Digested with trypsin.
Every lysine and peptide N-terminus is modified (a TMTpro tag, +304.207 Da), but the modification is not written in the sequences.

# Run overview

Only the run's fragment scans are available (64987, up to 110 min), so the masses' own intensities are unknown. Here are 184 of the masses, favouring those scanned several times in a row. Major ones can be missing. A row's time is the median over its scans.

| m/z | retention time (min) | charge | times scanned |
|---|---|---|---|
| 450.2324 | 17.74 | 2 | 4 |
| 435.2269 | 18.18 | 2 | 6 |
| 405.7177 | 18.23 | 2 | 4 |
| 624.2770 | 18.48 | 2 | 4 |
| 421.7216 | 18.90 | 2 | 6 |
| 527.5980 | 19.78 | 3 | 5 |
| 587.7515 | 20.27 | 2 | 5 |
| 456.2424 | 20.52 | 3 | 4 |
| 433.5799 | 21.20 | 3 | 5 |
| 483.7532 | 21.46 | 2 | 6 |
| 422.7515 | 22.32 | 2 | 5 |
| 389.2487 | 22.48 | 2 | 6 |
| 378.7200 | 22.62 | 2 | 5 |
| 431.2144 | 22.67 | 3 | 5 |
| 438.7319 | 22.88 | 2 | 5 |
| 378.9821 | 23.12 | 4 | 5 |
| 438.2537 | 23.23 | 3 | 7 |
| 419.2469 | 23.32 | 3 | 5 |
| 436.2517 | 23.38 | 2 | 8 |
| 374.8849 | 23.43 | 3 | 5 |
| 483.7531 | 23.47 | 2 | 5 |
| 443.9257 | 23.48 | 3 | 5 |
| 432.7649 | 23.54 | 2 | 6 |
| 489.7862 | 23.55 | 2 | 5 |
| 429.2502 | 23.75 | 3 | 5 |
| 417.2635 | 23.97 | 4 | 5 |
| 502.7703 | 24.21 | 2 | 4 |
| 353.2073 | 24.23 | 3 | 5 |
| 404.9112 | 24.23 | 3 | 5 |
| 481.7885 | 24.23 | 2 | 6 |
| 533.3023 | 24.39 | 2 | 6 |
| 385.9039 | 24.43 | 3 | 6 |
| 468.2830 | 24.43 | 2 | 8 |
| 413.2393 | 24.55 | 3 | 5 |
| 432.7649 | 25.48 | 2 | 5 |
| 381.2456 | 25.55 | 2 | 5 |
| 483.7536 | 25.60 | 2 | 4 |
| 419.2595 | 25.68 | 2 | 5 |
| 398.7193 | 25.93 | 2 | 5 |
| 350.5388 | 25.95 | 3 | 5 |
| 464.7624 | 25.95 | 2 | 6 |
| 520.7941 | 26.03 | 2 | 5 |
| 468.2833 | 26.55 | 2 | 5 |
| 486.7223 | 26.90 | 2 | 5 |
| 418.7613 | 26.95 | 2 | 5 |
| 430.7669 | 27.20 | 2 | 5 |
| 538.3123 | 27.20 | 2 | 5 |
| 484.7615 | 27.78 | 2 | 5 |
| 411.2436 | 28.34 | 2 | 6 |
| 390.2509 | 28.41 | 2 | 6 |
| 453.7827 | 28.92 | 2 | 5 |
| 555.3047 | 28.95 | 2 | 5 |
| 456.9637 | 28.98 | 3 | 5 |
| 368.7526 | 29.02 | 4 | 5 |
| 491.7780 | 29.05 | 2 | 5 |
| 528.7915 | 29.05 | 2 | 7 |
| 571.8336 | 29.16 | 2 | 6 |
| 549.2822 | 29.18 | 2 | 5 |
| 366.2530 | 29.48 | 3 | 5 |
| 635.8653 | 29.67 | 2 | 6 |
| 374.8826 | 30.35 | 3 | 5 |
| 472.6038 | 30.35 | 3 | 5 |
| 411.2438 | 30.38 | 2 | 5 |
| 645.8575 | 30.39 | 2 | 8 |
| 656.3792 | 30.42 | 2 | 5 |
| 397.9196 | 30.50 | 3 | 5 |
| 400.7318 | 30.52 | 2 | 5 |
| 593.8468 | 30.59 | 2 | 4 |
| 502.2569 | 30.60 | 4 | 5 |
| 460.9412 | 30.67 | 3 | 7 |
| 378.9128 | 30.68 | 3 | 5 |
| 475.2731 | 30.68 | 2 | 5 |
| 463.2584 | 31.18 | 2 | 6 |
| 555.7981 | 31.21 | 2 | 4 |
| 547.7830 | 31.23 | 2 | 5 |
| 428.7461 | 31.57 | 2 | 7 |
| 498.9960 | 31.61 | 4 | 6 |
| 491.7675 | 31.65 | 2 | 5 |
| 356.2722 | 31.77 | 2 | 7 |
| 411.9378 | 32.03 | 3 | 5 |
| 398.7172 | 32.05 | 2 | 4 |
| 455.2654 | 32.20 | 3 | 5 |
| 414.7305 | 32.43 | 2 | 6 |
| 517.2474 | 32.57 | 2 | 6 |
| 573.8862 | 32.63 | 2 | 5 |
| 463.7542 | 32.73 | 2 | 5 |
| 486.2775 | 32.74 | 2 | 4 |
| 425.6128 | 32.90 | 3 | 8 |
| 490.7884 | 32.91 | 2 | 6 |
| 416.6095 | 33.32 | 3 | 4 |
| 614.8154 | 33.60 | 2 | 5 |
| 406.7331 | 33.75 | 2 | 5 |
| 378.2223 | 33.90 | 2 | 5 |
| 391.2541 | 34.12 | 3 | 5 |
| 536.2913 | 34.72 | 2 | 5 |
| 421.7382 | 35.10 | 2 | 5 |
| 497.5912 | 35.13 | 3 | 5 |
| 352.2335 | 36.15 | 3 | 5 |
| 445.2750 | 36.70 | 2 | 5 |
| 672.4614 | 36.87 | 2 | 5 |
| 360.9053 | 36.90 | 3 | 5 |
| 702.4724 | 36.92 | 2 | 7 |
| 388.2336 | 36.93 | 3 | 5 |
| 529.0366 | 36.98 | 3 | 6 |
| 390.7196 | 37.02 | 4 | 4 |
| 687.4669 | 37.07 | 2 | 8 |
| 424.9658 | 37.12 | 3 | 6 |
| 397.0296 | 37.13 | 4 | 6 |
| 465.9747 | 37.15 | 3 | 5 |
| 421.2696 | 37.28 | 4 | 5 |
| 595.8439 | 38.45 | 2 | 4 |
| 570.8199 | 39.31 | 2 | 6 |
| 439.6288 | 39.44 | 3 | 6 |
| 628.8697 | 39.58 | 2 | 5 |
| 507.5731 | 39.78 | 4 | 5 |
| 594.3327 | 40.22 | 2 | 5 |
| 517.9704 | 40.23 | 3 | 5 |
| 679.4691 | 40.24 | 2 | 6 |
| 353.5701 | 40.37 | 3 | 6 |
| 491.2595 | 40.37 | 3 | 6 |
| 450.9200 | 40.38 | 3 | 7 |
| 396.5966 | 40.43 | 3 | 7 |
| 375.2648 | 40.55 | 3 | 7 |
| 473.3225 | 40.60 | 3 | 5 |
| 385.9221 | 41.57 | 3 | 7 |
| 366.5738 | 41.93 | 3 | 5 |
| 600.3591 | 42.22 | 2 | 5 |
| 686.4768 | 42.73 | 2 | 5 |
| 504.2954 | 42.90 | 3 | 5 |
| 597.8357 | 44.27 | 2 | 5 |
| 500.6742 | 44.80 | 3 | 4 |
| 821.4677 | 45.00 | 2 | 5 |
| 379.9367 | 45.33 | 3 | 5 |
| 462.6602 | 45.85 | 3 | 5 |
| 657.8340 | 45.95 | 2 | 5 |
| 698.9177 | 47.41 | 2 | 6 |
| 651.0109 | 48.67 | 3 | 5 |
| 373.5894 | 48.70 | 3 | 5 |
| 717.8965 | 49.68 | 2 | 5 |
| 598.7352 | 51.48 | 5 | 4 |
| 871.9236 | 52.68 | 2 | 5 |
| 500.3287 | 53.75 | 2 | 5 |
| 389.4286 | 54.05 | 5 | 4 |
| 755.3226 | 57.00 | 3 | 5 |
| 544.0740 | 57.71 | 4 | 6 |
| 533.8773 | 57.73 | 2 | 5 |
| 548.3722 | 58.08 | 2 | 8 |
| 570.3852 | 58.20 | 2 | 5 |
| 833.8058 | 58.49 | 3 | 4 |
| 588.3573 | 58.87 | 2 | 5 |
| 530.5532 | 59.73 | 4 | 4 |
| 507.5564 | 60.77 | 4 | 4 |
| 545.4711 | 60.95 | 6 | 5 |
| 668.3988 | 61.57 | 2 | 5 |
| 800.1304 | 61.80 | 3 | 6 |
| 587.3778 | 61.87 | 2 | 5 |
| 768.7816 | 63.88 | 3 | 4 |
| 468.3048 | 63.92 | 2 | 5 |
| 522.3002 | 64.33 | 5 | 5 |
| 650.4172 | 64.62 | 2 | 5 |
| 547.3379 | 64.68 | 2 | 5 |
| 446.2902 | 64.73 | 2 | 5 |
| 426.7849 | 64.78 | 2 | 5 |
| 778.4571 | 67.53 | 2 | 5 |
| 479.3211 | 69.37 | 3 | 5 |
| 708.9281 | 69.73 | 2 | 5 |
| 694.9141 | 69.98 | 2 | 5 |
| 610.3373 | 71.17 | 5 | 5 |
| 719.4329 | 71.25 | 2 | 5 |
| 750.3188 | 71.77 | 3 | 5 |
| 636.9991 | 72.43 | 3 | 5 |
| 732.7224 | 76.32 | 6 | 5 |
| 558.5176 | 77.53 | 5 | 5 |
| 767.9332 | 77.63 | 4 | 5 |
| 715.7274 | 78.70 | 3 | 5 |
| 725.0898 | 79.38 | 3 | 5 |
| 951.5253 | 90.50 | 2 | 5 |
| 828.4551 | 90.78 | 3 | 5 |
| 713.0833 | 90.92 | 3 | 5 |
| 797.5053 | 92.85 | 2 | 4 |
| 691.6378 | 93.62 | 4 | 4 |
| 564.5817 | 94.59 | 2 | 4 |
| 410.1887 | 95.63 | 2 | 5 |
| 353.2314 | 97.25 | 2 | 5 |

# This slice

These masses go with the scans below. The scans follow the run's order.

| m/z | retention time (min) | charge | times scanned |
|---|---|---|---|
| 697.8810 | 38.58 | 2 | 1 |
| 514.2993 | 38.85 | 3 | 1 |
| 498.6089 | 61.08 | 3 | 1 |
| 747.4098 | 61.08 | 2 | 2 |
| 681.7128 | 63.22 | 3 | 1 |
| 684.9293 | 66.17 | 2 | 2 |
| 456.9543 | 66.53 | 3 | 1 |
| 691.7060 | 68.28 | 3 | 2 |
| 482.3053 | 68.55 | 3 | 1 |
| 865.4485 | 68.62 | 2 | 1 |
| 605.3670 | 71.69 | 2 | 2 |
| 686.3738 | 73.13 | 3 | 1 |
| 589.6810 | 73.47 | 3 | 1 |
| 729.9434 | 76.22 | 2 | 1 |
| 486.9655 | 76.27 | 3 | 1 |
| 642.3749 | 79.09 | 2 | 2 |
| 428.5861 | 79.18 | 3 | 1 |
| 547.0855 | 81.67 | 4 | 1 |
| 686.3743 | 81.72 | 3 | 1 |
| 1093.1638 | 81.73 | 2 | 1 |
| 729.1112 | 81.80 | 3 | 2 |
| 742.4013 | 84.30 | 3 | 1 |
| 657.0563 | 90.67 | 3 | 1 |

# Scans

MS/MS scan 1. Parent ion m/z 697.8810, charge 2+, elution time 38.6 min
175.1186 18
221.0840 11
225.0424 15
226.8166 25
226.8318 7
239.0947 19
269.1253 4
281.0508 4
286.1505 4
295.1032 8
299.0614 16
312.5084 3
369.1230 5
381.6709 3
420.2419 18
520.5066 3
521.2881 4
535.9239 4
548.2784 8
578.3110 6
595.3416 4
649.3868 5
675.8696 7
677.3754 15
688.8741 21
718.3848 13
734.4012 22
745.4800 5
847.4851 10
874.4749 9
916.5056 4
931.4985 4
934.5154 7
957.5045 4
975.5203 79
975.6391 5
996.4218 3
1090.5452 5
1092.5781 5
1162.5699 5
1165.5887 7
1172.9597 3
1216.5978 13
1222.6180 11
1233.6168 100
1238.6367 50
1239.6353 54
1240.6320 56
Call: DTGVGISSAQR
Certainty: high, 99%
Labelled peaks: 975.5203 y10, 734.4012 b5, 688.8741 precursor-H2O++, 175.1186 y1, 420.2419 b1, 677.3754 b4, 718.3848 y7, 847.4851 b6, 874.4749 y9, 548.2784 y5, 934.5154 b7, 578.3110 b3, 649.3868 a4, 1092.5781 b9, 916.5056 b7-H2O, 286.1505 y2-NH3, 957.5045 y10-H2O, 521.2881 b2

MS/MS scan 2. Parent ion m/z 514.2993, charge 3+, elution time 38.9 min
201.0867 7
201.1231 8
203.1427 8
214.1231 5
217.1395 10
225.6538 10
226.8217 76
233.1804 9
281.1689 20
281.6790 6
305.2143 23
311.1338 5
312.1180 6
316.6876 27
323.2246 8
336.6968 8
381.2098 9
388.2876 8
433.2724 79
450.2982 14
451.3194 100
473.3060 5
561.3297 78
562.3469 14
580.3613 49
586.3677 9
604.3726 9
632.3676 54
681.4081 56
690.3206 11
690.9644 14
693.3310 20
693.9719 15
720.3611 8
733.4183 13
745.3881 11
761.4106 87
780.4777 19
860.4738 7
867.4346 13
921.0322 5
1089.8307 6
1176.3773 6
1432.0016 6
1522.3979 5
Call: QQAEVTEK
Certainty: high, 99%
Labelled peaks: 451.3194 y1, 761.4106 b4, 433.2724 b1, 561.3297 b2, 681.4081 y3, 632.3676 b3, 580.3613 y2, 305.2143 intact tag, 780.4777 y4, 562.3469 y2-H2O, 733.4183 a4, 604.3726 a3, 201.1231 VT internal, 201.0867 AE internal, 860.4738 b5, 281.6790 y2-H2O++

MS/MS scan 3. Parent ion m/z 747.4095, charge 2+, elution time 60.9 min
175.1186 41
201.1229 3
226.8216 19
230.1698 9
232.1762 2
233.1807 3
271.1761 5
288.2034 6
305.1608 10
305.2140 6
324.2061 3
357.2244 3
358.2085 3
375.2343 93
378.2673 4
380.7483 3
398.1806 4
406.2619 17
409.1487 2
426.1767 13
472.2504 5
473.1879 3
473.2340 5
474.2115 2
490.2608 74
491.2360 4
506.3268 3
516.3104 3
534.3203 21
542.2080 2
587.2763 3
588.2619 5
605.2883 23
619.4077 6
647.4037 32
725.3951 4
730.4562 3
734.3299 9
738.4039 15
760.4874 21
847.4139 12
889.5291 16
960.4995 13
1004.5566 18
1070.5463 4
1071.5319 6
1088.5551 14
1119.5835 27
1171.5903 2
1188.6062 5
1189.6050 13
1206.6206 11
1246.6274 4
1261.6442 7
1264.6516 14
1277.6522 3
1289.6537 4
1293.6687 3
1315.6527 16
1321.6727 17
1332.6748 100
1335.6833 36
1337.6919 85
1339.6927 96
Call: TQLLEDDSLR
Certainty: high, 99%
Labelled peaks: 375.2343 y3, 490.2608 y4, 175.1186 y1, 647.4037 b3, 1119.5835 b7, 605.2883 y5, 760.4874 b4, 534.3203 b2, 1004.5566 b6, 406.2619 b1, 889.5291 b5, 738.4039 precursor-H2O++, 1088.5551 y9, 960.4995 y8, 847.4139 y7, 1206.6206 b8, 734.3299 y6, 619.4077 a3, 1071.5319 y9-NH3, 288.2034 y2, 305.2140 intact tag, 473.2340 y4-NH3, 1188.6062 b8-H2O, 588.2619 y5-NH3, 271.1761 y2-NH3, 472.2504 y4-H2O, 378.2673 a1, 1070.5463 y9-H2O, 357.2244 y3-H2O, 358.2085 y3-NH3, 516.3104 b2-H2O, 201.1229 SL internal, 587.2763 y5-H2O, 506.3268 a2, 473.1879 LEDD internal

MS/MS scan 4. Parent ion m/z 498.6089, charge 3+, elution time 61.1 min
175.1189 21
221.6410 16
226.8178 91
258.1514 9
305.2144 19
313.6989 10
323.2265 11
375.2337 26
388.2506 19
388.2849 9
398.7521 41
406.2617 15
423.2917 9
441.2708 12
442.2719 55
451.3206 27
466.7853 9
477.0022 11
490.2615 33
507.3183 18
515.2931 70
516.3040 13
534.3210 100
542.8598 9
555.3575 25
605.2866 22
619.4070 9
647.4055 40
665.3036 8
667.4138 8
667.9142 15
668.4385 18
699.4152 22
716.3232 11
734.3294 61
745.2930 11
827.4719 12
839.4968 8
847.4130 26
Same neutral mass as scan 3, at another charge and at about the same time. The peaks in common include scan 3's b2, b3, y1, y3, y4, y5, y6 and y7.
Call: TQLLEDDSLR
Certainty: high, 99%
Labelled peaks: 534.3210 b2, 734.3294 y6, 647.4055 b3, 490.2615 y4, 847.4130 y7, 375.2337 y3, 605.2866 y5, 175.1189 y1, 305.2144 intact tag, 406.2617 b1, 516.3040 b2-H2O, 716.3232 y6-H2O, 619.4070 a3
Probably mixed in: HLLQALPGSVR (3+, m/z 498.97): 515.2931 y5, 555.3575 b2, 668.4385 b3, 699.4152 y7, 827.4719 y8

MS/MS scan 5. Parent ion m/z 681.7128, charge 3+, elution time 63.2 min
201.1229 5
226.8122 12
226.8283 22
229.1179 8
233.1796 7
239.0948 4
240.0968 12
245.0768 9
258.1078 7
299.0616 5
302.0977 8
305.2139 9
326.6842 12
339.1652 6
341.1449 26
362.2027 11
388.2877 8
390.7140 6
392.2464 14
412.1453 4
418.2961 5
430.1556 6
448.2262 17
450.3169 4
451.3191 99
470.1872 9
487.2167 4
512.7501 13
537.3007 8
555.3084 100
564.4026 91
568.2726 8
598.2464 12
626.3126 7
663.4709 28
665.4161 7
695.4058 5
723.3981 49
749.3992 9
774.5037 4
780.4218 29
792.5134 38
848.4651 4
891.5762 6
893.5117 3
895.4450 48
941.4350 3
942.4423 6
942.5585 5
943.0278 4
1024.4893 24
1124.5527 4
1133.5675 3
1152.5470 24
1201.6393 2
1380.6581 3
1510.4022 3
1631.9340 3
Call: SYPAGDEQVEVLK
Certainty: high, 99%
Labelled peaks: 555.3084 b2, 451.3191 y1, 564.4026 y2, 723.3981 b4, 895.4450 b6, 792.5134 y4, 780.4218 b5, 663.4709 y3, 341.1449 PAGD internal, 1024.4893 b7, 1152.5470 b8, 392.2464 b1, 598.2464 PAGDEQ internal, 240.0968 EQ-H2O internal, 305.2139 intact tag, 245.0768 DE internal, 470.1872 PAGDE internal, 229.1179 VE internal, 537.3007 b2-H2O, 302.0977 GDE internal, 258.1078 EQ internal, 430.1556 GDEQ internal, 891.5762 y5, 201.1229 VE-CO internal, 695.4058 a4, 774.5037 y4-H2O, 1124.5527 a8, 1380.6581 b10
Probably mixed in: LSDEVTDSPMVDK (3+, m/z 682.03): 665.4161 y3, 749.3992 b4, 848.4651 b5, 893.5117 y5

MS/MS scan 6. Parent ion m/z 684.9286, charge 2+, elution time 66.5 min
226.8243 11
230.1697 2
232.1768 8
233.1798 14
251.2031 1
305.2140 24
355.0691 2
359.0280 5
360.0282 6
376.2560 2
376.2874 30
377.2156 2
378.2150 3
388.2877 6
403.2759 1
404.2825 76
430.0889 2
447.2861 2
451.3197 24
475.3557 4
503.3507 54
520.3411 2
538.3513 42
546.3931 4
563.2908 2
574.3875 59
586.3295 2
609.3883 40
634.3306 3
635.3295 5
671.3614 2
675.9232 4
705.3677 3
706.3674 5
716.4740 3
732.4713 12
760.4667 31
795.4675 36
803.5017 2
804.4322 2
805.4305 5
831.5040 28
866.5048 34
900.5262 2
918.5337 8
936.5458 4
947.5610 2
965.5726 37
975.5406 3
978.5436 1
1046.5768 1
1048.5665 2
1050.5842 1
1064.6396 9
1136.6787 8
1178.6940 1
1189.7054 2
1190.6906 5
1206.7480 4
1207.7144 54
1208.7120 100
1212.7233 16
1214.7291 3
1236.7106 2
Call: VVAWASK
Certainty: high, 99%
Labelled peaks: 404.2825 b1, 574.3875 b3, 503.3507 b2, 538.3513 y2, 609.3883 y3, 965.5726 y6, 795.4675 y4, 866.5048 y5, 760.4667 b4, 376.2874 a1, 831.5040 b5, 451.3197 y1, 305.2140 intact tag, 732.4713 a4, 918.5337 b6, 675.9232 precursor-H2O++, 546.3931 a3, 475.3557 a2, 900.5262 b6-H2O, 520.3411 y2-H2O, 947.5610 y6-H2O

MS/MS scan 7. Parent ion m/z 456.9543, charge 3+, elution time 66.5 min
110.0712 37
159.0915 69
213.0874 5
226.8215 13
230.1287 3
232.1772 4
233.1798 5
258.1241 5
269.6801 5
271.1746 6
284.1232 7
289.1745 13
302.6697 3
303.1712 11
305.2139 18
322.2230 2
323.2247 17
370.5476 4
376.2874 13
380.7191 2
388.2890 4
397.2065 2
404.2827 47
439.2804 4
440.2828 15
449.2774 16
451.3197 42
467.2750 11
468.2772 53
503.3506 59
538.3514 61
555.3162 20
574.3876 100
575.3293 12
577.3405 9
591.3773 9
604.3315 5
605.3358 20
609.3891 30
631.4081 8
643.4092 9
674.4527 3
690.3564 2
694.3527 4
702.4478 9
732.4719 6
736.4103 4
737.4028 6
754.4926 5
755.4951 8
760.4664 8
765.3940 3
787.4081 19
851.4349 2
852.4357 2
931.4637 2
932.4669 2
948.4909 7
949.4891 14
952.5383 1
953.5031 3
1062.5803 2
Same neutral mass as scan 6, in a different charge state and at about the same time. Recurring here: that scan's b1, b2, b3, b4, y1, y2 and y3.
Call: VVAWASK
Certainty: fairly high, 95%
Labelled peaks: 574.3876 b3, 159.0915 imm. W, 538.3514 y2, 503.3506 b2, 404.2827 b1, 451.3197 y1, 609.3891 y3, 305.2139 intact tag, 376.2874 a1, 591.3773 y3-H2O, 760.4664 b4, 732.4719 a4, 269.6801 y2++, 258.1241 AW internal, 230.1287 AW-CO internal

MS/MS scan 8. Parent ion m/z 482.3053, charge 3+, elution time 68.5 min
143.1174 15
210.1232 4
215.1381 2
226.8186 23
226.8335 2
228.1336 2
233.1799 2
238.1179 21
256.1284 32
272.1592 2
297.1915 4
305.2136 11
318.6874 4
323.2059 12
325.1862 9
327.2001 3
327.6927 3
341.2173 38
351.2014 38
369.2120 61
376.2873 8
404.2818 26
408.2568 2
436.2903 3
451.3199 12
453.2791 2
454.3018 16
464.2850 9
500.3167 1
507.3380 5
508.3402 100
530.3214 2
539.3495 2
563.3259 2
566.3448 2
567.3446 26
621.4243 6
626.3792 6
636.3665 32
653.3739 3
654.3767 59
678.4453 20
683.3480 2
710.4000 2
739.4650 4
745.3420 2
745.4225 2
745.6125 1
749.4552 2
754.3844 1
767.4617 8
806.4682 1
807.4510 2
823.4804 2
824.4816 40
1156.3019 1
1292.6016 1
Call: VYSIGIGK
Certainty: high, 99%
Labelled peaks: 508.3402 y2, 654.3767 b3, 824.4816 b5, 341.2173 IGIG internal, 636.3665 b3-H2O, 404.2818 b1, 567.3446 b2, 678.4453 y4, 451.3199 y1, 305.2136 intact tag, 767.4617 b4, 376.2873 a1, 626.3792 a3, 621.4243 y3, 739.4650 a4, 749.4552 b4-H2O, 228.1336 GIG internal, 539.3495 a2, 806.4682 b5-H2O

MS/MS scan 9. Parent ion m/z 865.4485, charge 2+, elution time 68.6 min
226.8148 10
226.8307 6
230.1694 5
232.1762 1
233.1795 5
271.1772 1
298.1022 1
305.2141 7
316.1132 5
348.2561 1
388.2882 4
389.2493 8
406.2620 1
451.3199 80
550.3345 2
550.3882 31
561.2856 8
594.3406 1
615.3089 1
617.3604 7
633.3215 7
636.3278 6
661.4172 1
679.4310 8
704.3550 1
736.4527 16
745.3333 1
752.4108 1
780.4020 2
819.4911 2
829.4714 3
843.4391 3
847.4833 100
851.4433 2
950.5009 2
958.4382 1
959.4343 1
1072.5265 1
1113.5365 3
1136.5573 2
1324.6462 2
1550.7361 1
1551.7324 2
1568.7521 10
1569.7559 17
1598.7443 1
Call: TSTGEAFDLDTLR
Certainty: fairly high, 90%
Labelled peaks: 389.2493 y3, 305.2141 intact tag, 617.3604 y5, 1113.5365 b8, 1324.6462 y12, 950.5009 y8, 780.4020 b5, 851.4433 b6, 1136.5573 y10, 406.2620 b1, 594.3406 b3, 752.4108 a5, 271.1772 y2-NH3

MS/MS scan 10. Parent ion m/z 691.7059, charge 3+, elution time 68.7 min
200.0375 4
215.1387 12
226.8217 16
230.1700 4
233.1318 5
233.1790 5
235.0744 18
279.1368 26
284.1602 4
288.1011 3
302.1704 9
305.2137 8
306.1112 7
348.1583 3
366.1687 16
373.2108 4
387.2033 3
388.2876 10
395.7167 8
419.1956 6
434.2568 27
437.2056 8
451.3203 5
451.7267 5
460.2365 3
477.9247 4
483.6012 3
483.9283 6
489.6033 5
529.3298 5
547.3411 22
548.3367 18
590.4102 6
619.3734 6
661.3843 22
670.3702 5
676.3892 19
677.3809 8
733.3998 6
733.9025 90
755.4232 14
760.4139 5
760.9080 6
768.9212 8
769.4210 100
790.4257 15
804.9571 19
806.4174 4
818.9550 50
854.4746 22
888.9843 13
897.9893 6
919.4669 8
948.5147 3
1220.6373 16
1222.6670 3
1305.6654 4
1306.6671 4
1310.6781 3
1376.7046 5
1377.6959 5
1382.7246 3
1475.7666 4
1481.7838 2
Call: ELNEEKDAVASM[+15.9949]L
Certainty: high, 99%
Labelled peaks: 769.4210 b8++, 733.9025 b7++, 818.9550 b9++, 434.2568 b1, 279.1368 y2, 547.3411 b2, 661.3843 b3, 854.4746 b10++, 676.3892 b6++, 235.0744 SM[+15.9949] internal, 548.3367 KD internal, 366.1687 y3, 790.4257 b4, 888.9843 b11-H2O++, 215.1387 y2-CH4SO, 302.1704 y3-CH4SO, 677.3809 EKD internal, 919.4669 b5, 437.2056 y4, 305.2137 intact tag, 306.1112 ASM[+15.9949] internal, 897.9893 b11++, 619.3734 KDA internal, 760.9080 b8-NH3++, 419.1956 y4-H2O, 760.4139 b8-H2O++, 670.3702 precursor-CH4SO+++, 529.3298 b2-H2O, 806.4174 EEKD internal, 373.2108 y4-CH4SO, 348.1583 y3-H2O, 288.1011 ASM[+15.9949]-H2O internal

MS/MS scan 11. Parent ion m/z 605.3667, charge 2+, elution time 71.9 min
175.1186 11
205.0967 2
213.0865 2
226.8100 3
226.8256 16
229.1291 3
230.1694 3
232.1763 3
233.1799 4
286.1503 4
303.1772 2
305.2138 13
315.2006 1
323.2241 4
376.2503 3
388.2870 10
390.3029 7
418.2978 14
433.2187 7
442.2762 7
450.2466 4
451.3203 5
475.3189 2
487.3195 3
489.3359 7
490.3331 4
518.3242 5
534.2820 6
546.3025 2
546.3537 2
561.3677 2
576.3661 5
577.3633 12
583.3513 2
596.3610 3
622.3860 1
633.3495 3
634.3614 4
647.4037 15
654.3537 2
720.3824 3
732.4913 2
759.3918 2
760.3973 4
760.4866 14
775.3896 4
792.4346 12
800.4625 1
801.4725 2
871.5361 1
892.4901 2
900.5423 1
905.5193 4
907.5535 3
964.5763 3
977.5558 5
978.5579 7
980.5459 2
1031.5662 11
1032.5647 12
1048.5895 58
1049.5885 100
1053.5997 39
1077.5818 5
Call: IGTAIFGAR
Certainty: high, 99%
Labelled peaks: 647.4037 b4, 760.4866 b5, 418.2978 b1, 305.2138 intact tag, 792.4346 y8, 175.1186 y1, 390.3029 a1, 433.2187 y4-NH3, 576.3661 b3, 286.1503 y3-NH3, 634.3614 y6, 450.2466 y4, 907.5535 b6, 964.5763 b7, 229.1291 y2-NH3, 596.3610 precursor-H2O++, 732.4913 a5, 475.3189 b2, 303.1772 y3, 546.3025 y5-NH3

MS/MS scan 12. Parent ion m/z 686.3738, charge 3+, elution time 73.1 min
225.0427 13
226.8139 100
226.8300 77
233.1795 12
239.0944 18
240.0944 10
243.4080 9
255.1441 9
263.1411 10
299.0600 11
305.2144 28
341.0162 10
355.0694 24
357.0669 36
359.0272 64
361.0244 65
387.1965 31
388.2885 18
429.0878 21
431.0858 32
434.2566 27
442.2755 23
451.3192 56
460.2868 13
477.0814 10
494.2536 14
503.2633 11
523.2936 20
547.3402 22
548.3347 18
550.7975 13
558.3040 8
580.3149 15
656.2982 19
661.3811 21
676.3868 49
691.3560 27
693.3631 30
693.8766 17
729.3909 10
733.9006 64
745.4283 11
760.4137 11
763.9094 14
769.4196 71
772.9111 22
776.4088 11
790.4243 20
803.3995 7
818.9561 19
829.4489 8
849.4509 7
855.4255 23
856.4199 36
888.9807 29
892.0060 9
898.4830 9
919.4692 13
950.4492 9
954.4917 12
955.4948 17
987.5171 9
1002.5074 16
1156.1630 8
Against scan 10, this peptide measures about 16.00 Da lighter. The peaks in common include that scan's b2, b3, b4, b5, b6++, b7++, b8++ and b9++. Moved by the same mass: that scan's y2 to 263.1411.
Call: ELNEEKDAVASML
Certainty: high, 99%
Labelled peaks: 769.4196 b8++, 733.9006 b7++, 676.3868 b6++, 888.9807 b11-H2O++, 305.2144 intact tag, 434.2566 b1, 547.3402 b2, 661.3811 b3, 790.4243 b4, 818.9561 b9++, 919.4692 b5, 760.4137 b8-H2O++, 263.1411 y2

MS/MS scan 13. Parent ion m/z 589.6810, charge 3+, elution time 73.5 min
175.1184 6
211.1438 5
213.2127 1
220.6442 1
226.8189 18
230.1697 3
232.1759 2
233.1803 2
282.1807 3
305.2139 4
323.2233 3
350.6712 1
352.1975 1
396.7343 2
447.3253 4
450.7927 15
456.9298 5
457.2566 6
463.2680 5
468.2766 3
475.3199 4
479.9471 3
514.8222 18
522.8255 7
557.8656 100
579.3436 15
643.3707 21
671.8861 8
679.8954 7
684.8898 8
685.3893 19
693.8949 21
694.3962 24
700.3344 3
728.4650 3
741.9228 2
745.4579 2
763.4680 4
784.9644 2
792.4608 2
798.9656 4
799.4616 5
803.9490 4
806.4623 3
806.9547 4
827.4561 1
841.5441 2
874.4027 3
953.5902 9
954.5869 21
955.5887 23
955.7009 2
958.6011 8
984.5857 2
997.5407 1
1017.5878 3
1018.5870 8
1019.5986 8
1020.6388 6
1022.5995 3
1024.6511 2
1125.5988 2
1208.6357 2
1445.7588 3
Call: unassigned

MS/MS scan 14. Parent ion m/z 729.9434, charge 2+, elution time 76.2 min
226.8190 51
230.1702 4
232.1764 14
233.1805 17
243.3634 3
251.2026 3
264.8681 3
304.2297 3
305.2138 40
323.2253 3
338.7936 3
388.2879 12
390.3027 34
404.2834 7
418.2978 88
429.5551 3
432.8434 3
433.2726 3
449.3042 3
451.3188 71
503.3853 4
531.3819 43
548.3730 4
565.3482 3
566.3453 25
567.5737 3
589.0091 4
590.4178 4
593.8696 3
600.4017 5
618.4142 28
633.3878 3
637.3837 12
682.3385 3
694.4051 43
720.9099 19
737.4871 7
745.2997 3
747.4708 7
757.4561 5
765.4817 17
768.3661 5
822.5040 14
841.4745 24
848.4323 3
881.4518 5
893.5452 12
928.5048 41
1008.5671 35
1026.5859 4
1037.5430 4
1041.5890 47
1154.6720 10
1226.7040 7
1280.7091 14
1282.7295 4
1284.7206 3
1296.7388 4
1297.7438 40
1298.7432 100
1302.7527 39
Call: ILSFGADK
Certainty: high, 99%
Labelled peaks: 418.2978 b1, 451.3188 y1, 1041.5890 y7, 694.4051 y4, 531.3819 b2, 928.5048 y6, 305.2138 intact tag, 1008.5671 b7, 390.3027 a1, 618.4142 b3, 566.3453 y2, 841.4745 y5, 765.4817 b4, 822.5040 b5, 893.5452 b6, 637.3837 y3, 737.4871 a4, 747.4708 b4-H2O, 600.4017 b3-H2O, 590.4178 a3, 503.3853 a2

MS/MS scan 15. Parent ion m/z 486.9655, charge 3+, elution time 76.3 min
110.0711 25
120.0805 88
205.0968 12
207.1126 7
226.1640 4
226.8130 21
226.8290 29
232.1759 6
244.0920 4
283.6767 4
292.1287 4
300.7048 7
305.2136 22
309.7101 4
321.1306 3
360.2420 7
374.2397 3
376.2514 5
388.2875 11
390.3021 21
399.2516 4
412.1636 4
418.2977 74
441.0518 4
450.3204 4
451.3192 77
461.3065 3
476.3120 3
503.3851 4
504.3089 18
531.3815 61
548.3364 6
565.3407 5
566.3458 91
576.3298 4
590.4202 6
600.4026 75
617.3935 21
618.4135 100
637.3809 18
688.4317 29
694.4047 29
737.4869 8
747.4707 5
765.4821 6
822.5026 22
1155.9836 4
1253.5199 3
The same neutral mass as scan 14, in a different charge state and at about the same time. Shared peaks include scan 14's b2, b3, b4, b5, y1, y2, y3 and y4.
Call: ILSFGADK
Certainty: high, 99%
Labelled peaks: 618.4135 b3, 566.3458 y2, 120.0805 imm. F, 451.3192 y1, 600.4026 b3-H2O, 418.2977 b1, 531.3815 b2, 694.4047 y4, 822.5026 b5, 305.2136 intact tag, 390.3021 a1, 637.3809 y3, 205.0968 FG internal, 737.4869 a4, 548.3364 y2-H2O, 590.4202 a3, 765.4821 b4, 747.4707 b4-H2O, 503.3851 a2, 283.6767 y2++, 226.1640 y1++, 244.0920 GAD internal, 292.1287 SFG internal

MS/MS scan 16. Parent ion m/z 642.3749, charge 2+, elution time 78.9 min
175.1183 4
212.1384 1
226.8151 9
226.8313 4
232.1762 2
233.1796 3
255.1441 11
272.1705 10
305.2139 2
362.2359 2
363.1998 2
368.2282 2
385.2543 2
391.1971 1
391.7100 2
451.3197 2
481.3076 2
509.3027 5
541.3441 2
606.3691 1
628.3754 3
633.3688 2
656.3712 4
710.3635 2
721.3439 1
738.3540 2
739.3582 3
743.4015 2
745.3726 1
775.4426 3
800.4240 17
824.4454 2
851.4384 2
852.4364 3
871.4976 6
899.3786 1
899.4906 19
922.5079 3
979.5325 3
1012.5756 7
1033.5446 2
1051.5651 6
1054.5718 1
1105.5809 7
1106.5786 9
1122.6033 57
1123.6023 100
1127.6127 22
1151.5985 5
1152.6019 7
Call: GFFSGVIPR
Certainty: medium, 65%
Alternatives: GFFSGVLPR [very low, 35%]
These differ only by I and L, which have the same mass.
Labelled peaks for the leading candidate: 899.4906 b6, 800.4240 b5, 255.1441 y2-NH3, 272.1705 y2, 1012.5756 b7, 871.4976 a6, 509.3027 b2, 175.1183 y1, 656.3712 b3, 922.5079 y8, 775.4426 y7, 628.3754 y6, 305.2139 intact tag, 541.3441 y5, 362.2359 b1, 385.2543 y3, 743.4015 b4, 368.2282 y3-NH3, 481.3076 a2, 633.3688 precursor-H2O++, 391.1971 FSGV internal

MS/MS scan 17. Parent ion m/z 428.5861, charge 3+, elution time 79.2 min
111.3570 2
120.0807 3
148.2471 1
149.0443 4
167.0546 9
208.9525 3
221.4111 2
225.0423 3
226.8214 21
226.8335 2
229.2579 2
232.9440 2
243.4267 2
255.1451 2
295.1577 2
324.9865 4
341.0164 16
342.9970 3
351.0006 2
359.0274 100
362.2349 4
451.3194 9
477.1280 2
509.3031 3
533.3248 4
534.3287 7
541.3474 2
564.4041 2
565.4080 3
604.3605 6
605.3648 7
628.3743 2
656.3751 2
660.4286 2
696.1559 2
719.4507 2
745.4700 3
Call: GFFSGVIPR
Certainty: low, 55%
Alternatives: GFFSGVLPR [very low, 30%]
These differ only by I and L, which have the same mass.
Labelled peaks for the leading candidate: 362.2349 b1, 509.3031 b2, 120.0807 imm. F, 541.3474 y5, 255.1451 y2-NH3, 628.3743 y6, 656.3751 b3

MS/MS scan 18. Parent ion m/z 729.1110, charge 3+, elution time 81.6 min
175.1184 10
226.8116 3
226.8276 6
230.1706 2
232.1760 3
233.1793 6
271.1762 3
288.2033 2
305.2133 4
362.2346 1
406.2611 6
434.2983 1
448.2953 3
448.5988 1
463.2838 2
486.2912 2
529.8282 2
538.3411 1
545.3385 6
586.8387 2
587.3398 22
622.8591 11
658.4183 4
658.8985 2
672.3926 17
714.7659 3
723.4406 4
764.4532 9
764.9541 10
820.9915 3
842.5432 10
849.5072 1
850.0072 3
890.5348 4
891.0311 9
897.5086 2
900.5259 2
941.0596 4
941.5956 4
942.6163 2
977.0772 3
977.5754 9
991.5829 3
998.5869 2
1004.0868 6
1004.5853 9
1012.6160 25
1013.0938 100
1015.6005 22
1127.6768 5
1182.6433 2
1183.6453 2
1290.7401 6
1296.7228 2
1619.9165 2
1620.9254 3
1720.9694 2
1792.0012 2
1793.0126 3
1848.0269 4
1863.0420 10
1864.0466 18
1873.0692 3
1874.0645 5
Call: TGKYDAVIALGTVIR
Certainty: high, 99%
Labelled peaks: 587.3398 b5++, 672.3926 b7++, 622.8591 b6++, 842.5432 y8, 175.1184 y1, 764.9541 b9++ M+1, 764.4532 b9++, 891.0311 b12-H2O++, 1290.7401 y12, 545.3385 y5, 406.2611 b1, 1127.6768 y11, 658.4183 y6, 890.5348 y14++, 723.4406 precursor-NH3+++, 305.2133 intact tag, 448.2953 b3++, 820.9915 b10++, 271.1762 y2-NH3, 288.2033 y2, 463.2838 b2, 529.8282 b4++, 849.5072 b11++

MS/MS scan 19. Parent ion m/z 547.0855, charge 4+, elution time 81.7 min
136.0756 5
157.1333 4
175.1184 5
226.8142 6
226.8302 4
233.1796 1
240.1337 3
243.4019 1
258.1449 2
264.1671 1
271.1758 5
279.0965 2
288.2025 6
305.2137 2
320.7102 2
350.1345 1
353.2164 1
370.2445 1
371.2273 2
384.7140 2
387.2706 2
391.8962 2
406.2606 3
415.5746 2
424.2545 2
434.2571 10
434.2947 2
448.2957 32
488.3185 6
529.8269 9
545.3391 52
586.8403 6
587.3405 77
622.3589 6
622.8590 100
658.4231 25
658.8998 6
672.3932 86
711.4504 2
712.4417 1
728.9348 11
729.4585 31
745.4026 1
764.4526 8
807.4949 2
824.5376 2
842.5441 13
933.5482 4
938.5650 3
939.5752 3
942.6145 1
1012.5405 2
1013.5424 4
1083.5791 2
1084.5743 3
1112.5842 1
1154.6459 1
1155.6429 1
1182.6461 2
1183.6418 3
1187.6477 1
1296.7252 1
Same neutral mass as scan 18, in a different charge state and at about the same time. Shared peaks include that scan's b6++, b7++, b9++, y1, y2, y5, y6 and y8.
Call: TGKYDAVIALGTVIR
Certainty: high, 99%
Labelled peaks: 622.8590 b6++, 672.3932 b7++, 587.3405 b5++, 545.3391 y5, 448.2957 b3++, 729.4585 y7, 658.4231 y6, 842.5441 y8, 728.9348 b8++, 529.8269 b4++, 764.4526 b9++, 488.3185 y4, 288.2025 y2, 175.1184 y1, 271.1758 y2-NH3, 136.0756 imm. Y, 406.2606 b1, 240.1337 GTV-H2O internal, 711.4504 y7-H2O, 305.2137 intact tag, 279.0965 YD internal, 320.7102 y6-H2O++, 258.1449 GTV internal, 387.2706 y3, 371.2273 LGTV internal, 824.5376 y8-H2O, 370.2445 y3-NH3, 264.1671 y5-H2O++, 350.1345 YDA internal

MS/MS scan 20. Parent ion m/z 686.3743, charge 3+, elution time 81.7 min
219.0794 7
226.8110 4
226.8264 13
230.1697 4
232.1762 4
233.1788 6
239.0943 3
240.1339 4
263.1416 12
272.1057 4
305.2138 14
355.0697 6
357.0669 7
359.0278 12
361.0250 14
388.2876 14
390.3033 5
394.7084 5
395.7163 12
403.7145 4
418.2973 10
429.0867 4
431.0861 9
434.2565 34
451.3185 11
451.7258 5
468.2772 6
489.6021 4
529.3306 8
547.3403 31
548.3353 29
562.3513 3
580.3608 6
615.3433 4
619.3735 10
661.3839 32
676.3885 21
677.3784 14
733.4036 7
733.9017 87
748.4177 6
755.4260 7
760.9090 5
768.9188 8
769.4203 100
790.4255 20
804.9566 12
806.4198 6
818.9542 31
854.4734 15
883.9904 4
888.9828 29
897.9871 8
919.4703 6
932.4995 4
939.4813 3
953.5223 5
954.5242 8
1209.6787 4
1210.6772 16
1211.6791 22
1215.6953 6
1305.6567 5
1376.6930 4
Same precursor as scan 12, but 9 min later. Shared peaks include scan 12's b3, b4, b5, b6++, b7++, b8++, b9++ and y2.
Call: ELNEEKDAVASML
Certainty: high, 99%
Labelled peaks: 769.4203 b8++, 733.9017 b7++, 434.2565 b1, 661.3839 b3, 547.3403 b2, 818.9542 b9++, 548.3353 KD internal, 888.9828 b11-H2O++, 676.3885 b6++, 790.4255 b4, 854.4734 b10++, 305.2138 intact tag, 677.3784 EKD internal, 263.1416 y2, 619.3735 KDA internal, 897.9871 b11++, 529.3306 b2-H2O, 219.0794 SM internal, 806.4198 EEKD internal, 748.4177 EKDA internal, 919.4703 b5, 760.9090 b8-NH3++, 562.3513 EK internal

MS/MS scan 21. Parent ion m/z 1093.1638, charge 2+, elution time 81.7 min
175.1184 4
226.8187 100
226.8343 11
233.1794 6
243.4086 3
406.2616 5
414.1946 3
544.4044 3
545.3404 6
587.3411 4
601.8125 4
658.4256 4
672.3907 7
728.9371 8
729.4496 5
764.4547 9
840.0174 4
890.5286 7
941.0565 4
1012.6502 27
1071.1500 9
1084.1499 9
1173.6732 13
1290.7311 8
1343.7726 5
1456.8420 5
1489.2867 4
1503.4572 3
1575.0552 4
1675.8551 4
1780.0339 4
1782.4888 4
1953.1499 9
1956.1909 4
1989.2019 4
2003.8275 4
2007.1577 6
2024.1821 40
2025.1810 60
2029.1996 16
Same neutral mass as scan 19, in a different charge state and at about the same time. The peaks in common include scan 19's b1, b7++, b8++, b9++, y1, y5, y6 and y7.
Call: TGKYDAVIALGTVIR
Certainty: high, 99%
Labelled peaks: 1012.6502 y10, 1173.6732 b5, 1084.1499 precursor-H2O++, 764.4547 b9++, 728.9371 b8++, 1290.7311 y12, 890.5286 y14++, 672.3907 b7++, 545.3404 y5, 406.2616 b1, 729.4496 y7, 1456.8420 b8, 1343.7726 b7, 1780.0339 y14, 175.1184 y1, 941.0565 b13-NH3++, 658.4256 y6

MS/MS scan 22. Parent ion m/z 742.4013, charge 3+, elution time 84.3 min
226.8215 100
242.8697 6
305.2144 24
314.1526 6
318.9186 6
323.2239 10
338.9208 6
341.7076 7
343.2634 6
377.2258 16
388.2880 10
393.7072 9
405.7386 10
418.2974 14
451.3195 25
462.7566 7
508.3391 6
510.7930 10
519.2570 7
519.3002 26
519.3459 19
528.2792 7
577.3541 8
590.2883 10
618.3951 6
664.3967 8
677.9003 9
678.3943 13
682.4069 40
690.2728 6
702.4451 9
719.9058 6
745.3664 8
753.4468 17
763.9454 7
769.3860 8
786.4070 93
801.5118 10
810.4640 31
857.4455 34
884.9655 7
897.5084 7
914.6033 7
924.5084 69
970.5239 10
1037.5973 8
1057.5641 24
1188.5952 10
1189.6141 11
Call: LTYAGNLMSLAPVAQSER
Certainty: high, 99%
Labelled peaks: 786.4070 y7, 924.5084 b6, 682.4069 b3, 857.4455 y8, 810.4640 b5, 1057.5641 y10, 305.2144 intact tag, 519.3459 b2, 753.4468 b4, 418.2974 b1, 970.5239 y9, 590.2883 y5, 1188.5952 y11, 393.7072 y7++, 1037.5973 b7, 664.3967 b3-H2O, 769.3860 y7-NH3, 519.2570 y4

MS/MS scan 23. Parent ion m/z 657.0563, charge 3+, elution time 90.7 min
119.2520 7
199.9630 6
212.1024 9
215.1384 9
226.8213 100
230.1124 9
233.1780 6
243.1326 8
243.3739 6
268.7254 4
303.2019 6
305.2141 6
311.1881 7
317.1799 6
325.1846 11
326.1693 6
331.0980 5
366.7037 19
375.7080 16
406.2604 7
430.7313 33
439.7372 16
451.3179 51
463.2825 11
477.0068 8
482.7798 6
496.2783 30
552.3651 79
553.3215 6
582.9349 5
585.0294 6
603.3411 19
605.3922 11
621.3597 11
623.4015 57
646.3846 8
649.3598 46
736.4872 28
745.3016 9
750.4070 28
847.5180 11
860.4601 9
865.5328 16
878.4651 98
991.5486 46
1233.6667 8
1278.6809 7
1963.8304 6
Call: TGWTQLIELATK
Certainty: high, 99%
Labelled peaks: 878.4651 b5, 552.3651 y2, 623.4015 y3, 451.3179 y1, 649.3598 b3, 991.5486 b6, 736.4872 y4, 750.4070 b4, 865.5328 y5, 605.3922 y3-H2O, 621.3597 a3, 847.5180 y5-H2O, 463.2825 b2, 212.1024 TQ-H2O internal, 215.1384 IE-CO internal, 860.4601 b5-H2O, 230.1124 TQ internal, 243.1326 IE internal, 1233.6667 b8, 406.2604 b1, 305.2141 intact tag, 303.2019 y3-H2O++

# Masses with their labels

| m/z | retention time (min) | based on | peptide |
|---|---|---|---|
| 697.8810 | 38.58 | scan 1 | DTGVGISSAQR |
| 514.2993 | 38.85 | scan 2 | QQAEVTEK |
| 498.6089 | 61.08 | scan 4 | TQLLEDDSLR |
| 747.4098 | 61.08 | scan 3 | TQLLEDDSLR |
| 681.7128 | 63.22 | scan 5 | SYPAGDEQVEVLK |
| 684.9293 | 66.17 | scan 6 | VVAWASK |
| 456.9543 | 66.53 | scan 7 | VVAWASK |
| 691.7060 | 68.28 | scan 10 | ELNEEKDAVASM[+15.9949]L |
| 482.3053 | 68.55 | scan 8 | VYSIGIGK |
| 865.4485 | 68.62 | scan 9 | TSTGEAFDLDTLR |
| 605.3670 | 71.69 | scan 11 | IGTAIFGAR |
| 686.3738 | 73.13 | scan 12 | ELNEEKDAVASML |
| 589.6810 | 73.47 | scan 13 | unknown |
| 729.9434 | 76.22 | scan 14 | ILSFGADK |
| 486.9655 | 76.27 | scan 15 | ILSFGADK |
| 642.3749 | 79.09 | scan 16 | GFFSGVIPR (I or L uncertain) |
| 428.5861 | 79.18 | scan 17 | GFFSGVIPR (I or L uncertain) |
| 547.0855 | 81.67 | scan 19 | TGKYDAVIALGTVIR |
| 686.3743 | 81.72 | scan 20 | ELNEEKDAVASML |
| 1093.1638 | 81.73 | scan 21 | TGKYDAVIALGTVIR |
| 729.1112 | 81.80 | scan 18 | TGKYDAVIALGTVIR |
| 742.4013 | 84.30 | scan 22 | LTYAGNLMSLAPVAQSER |
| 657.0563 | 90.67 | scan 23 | TGWTQLIELATK |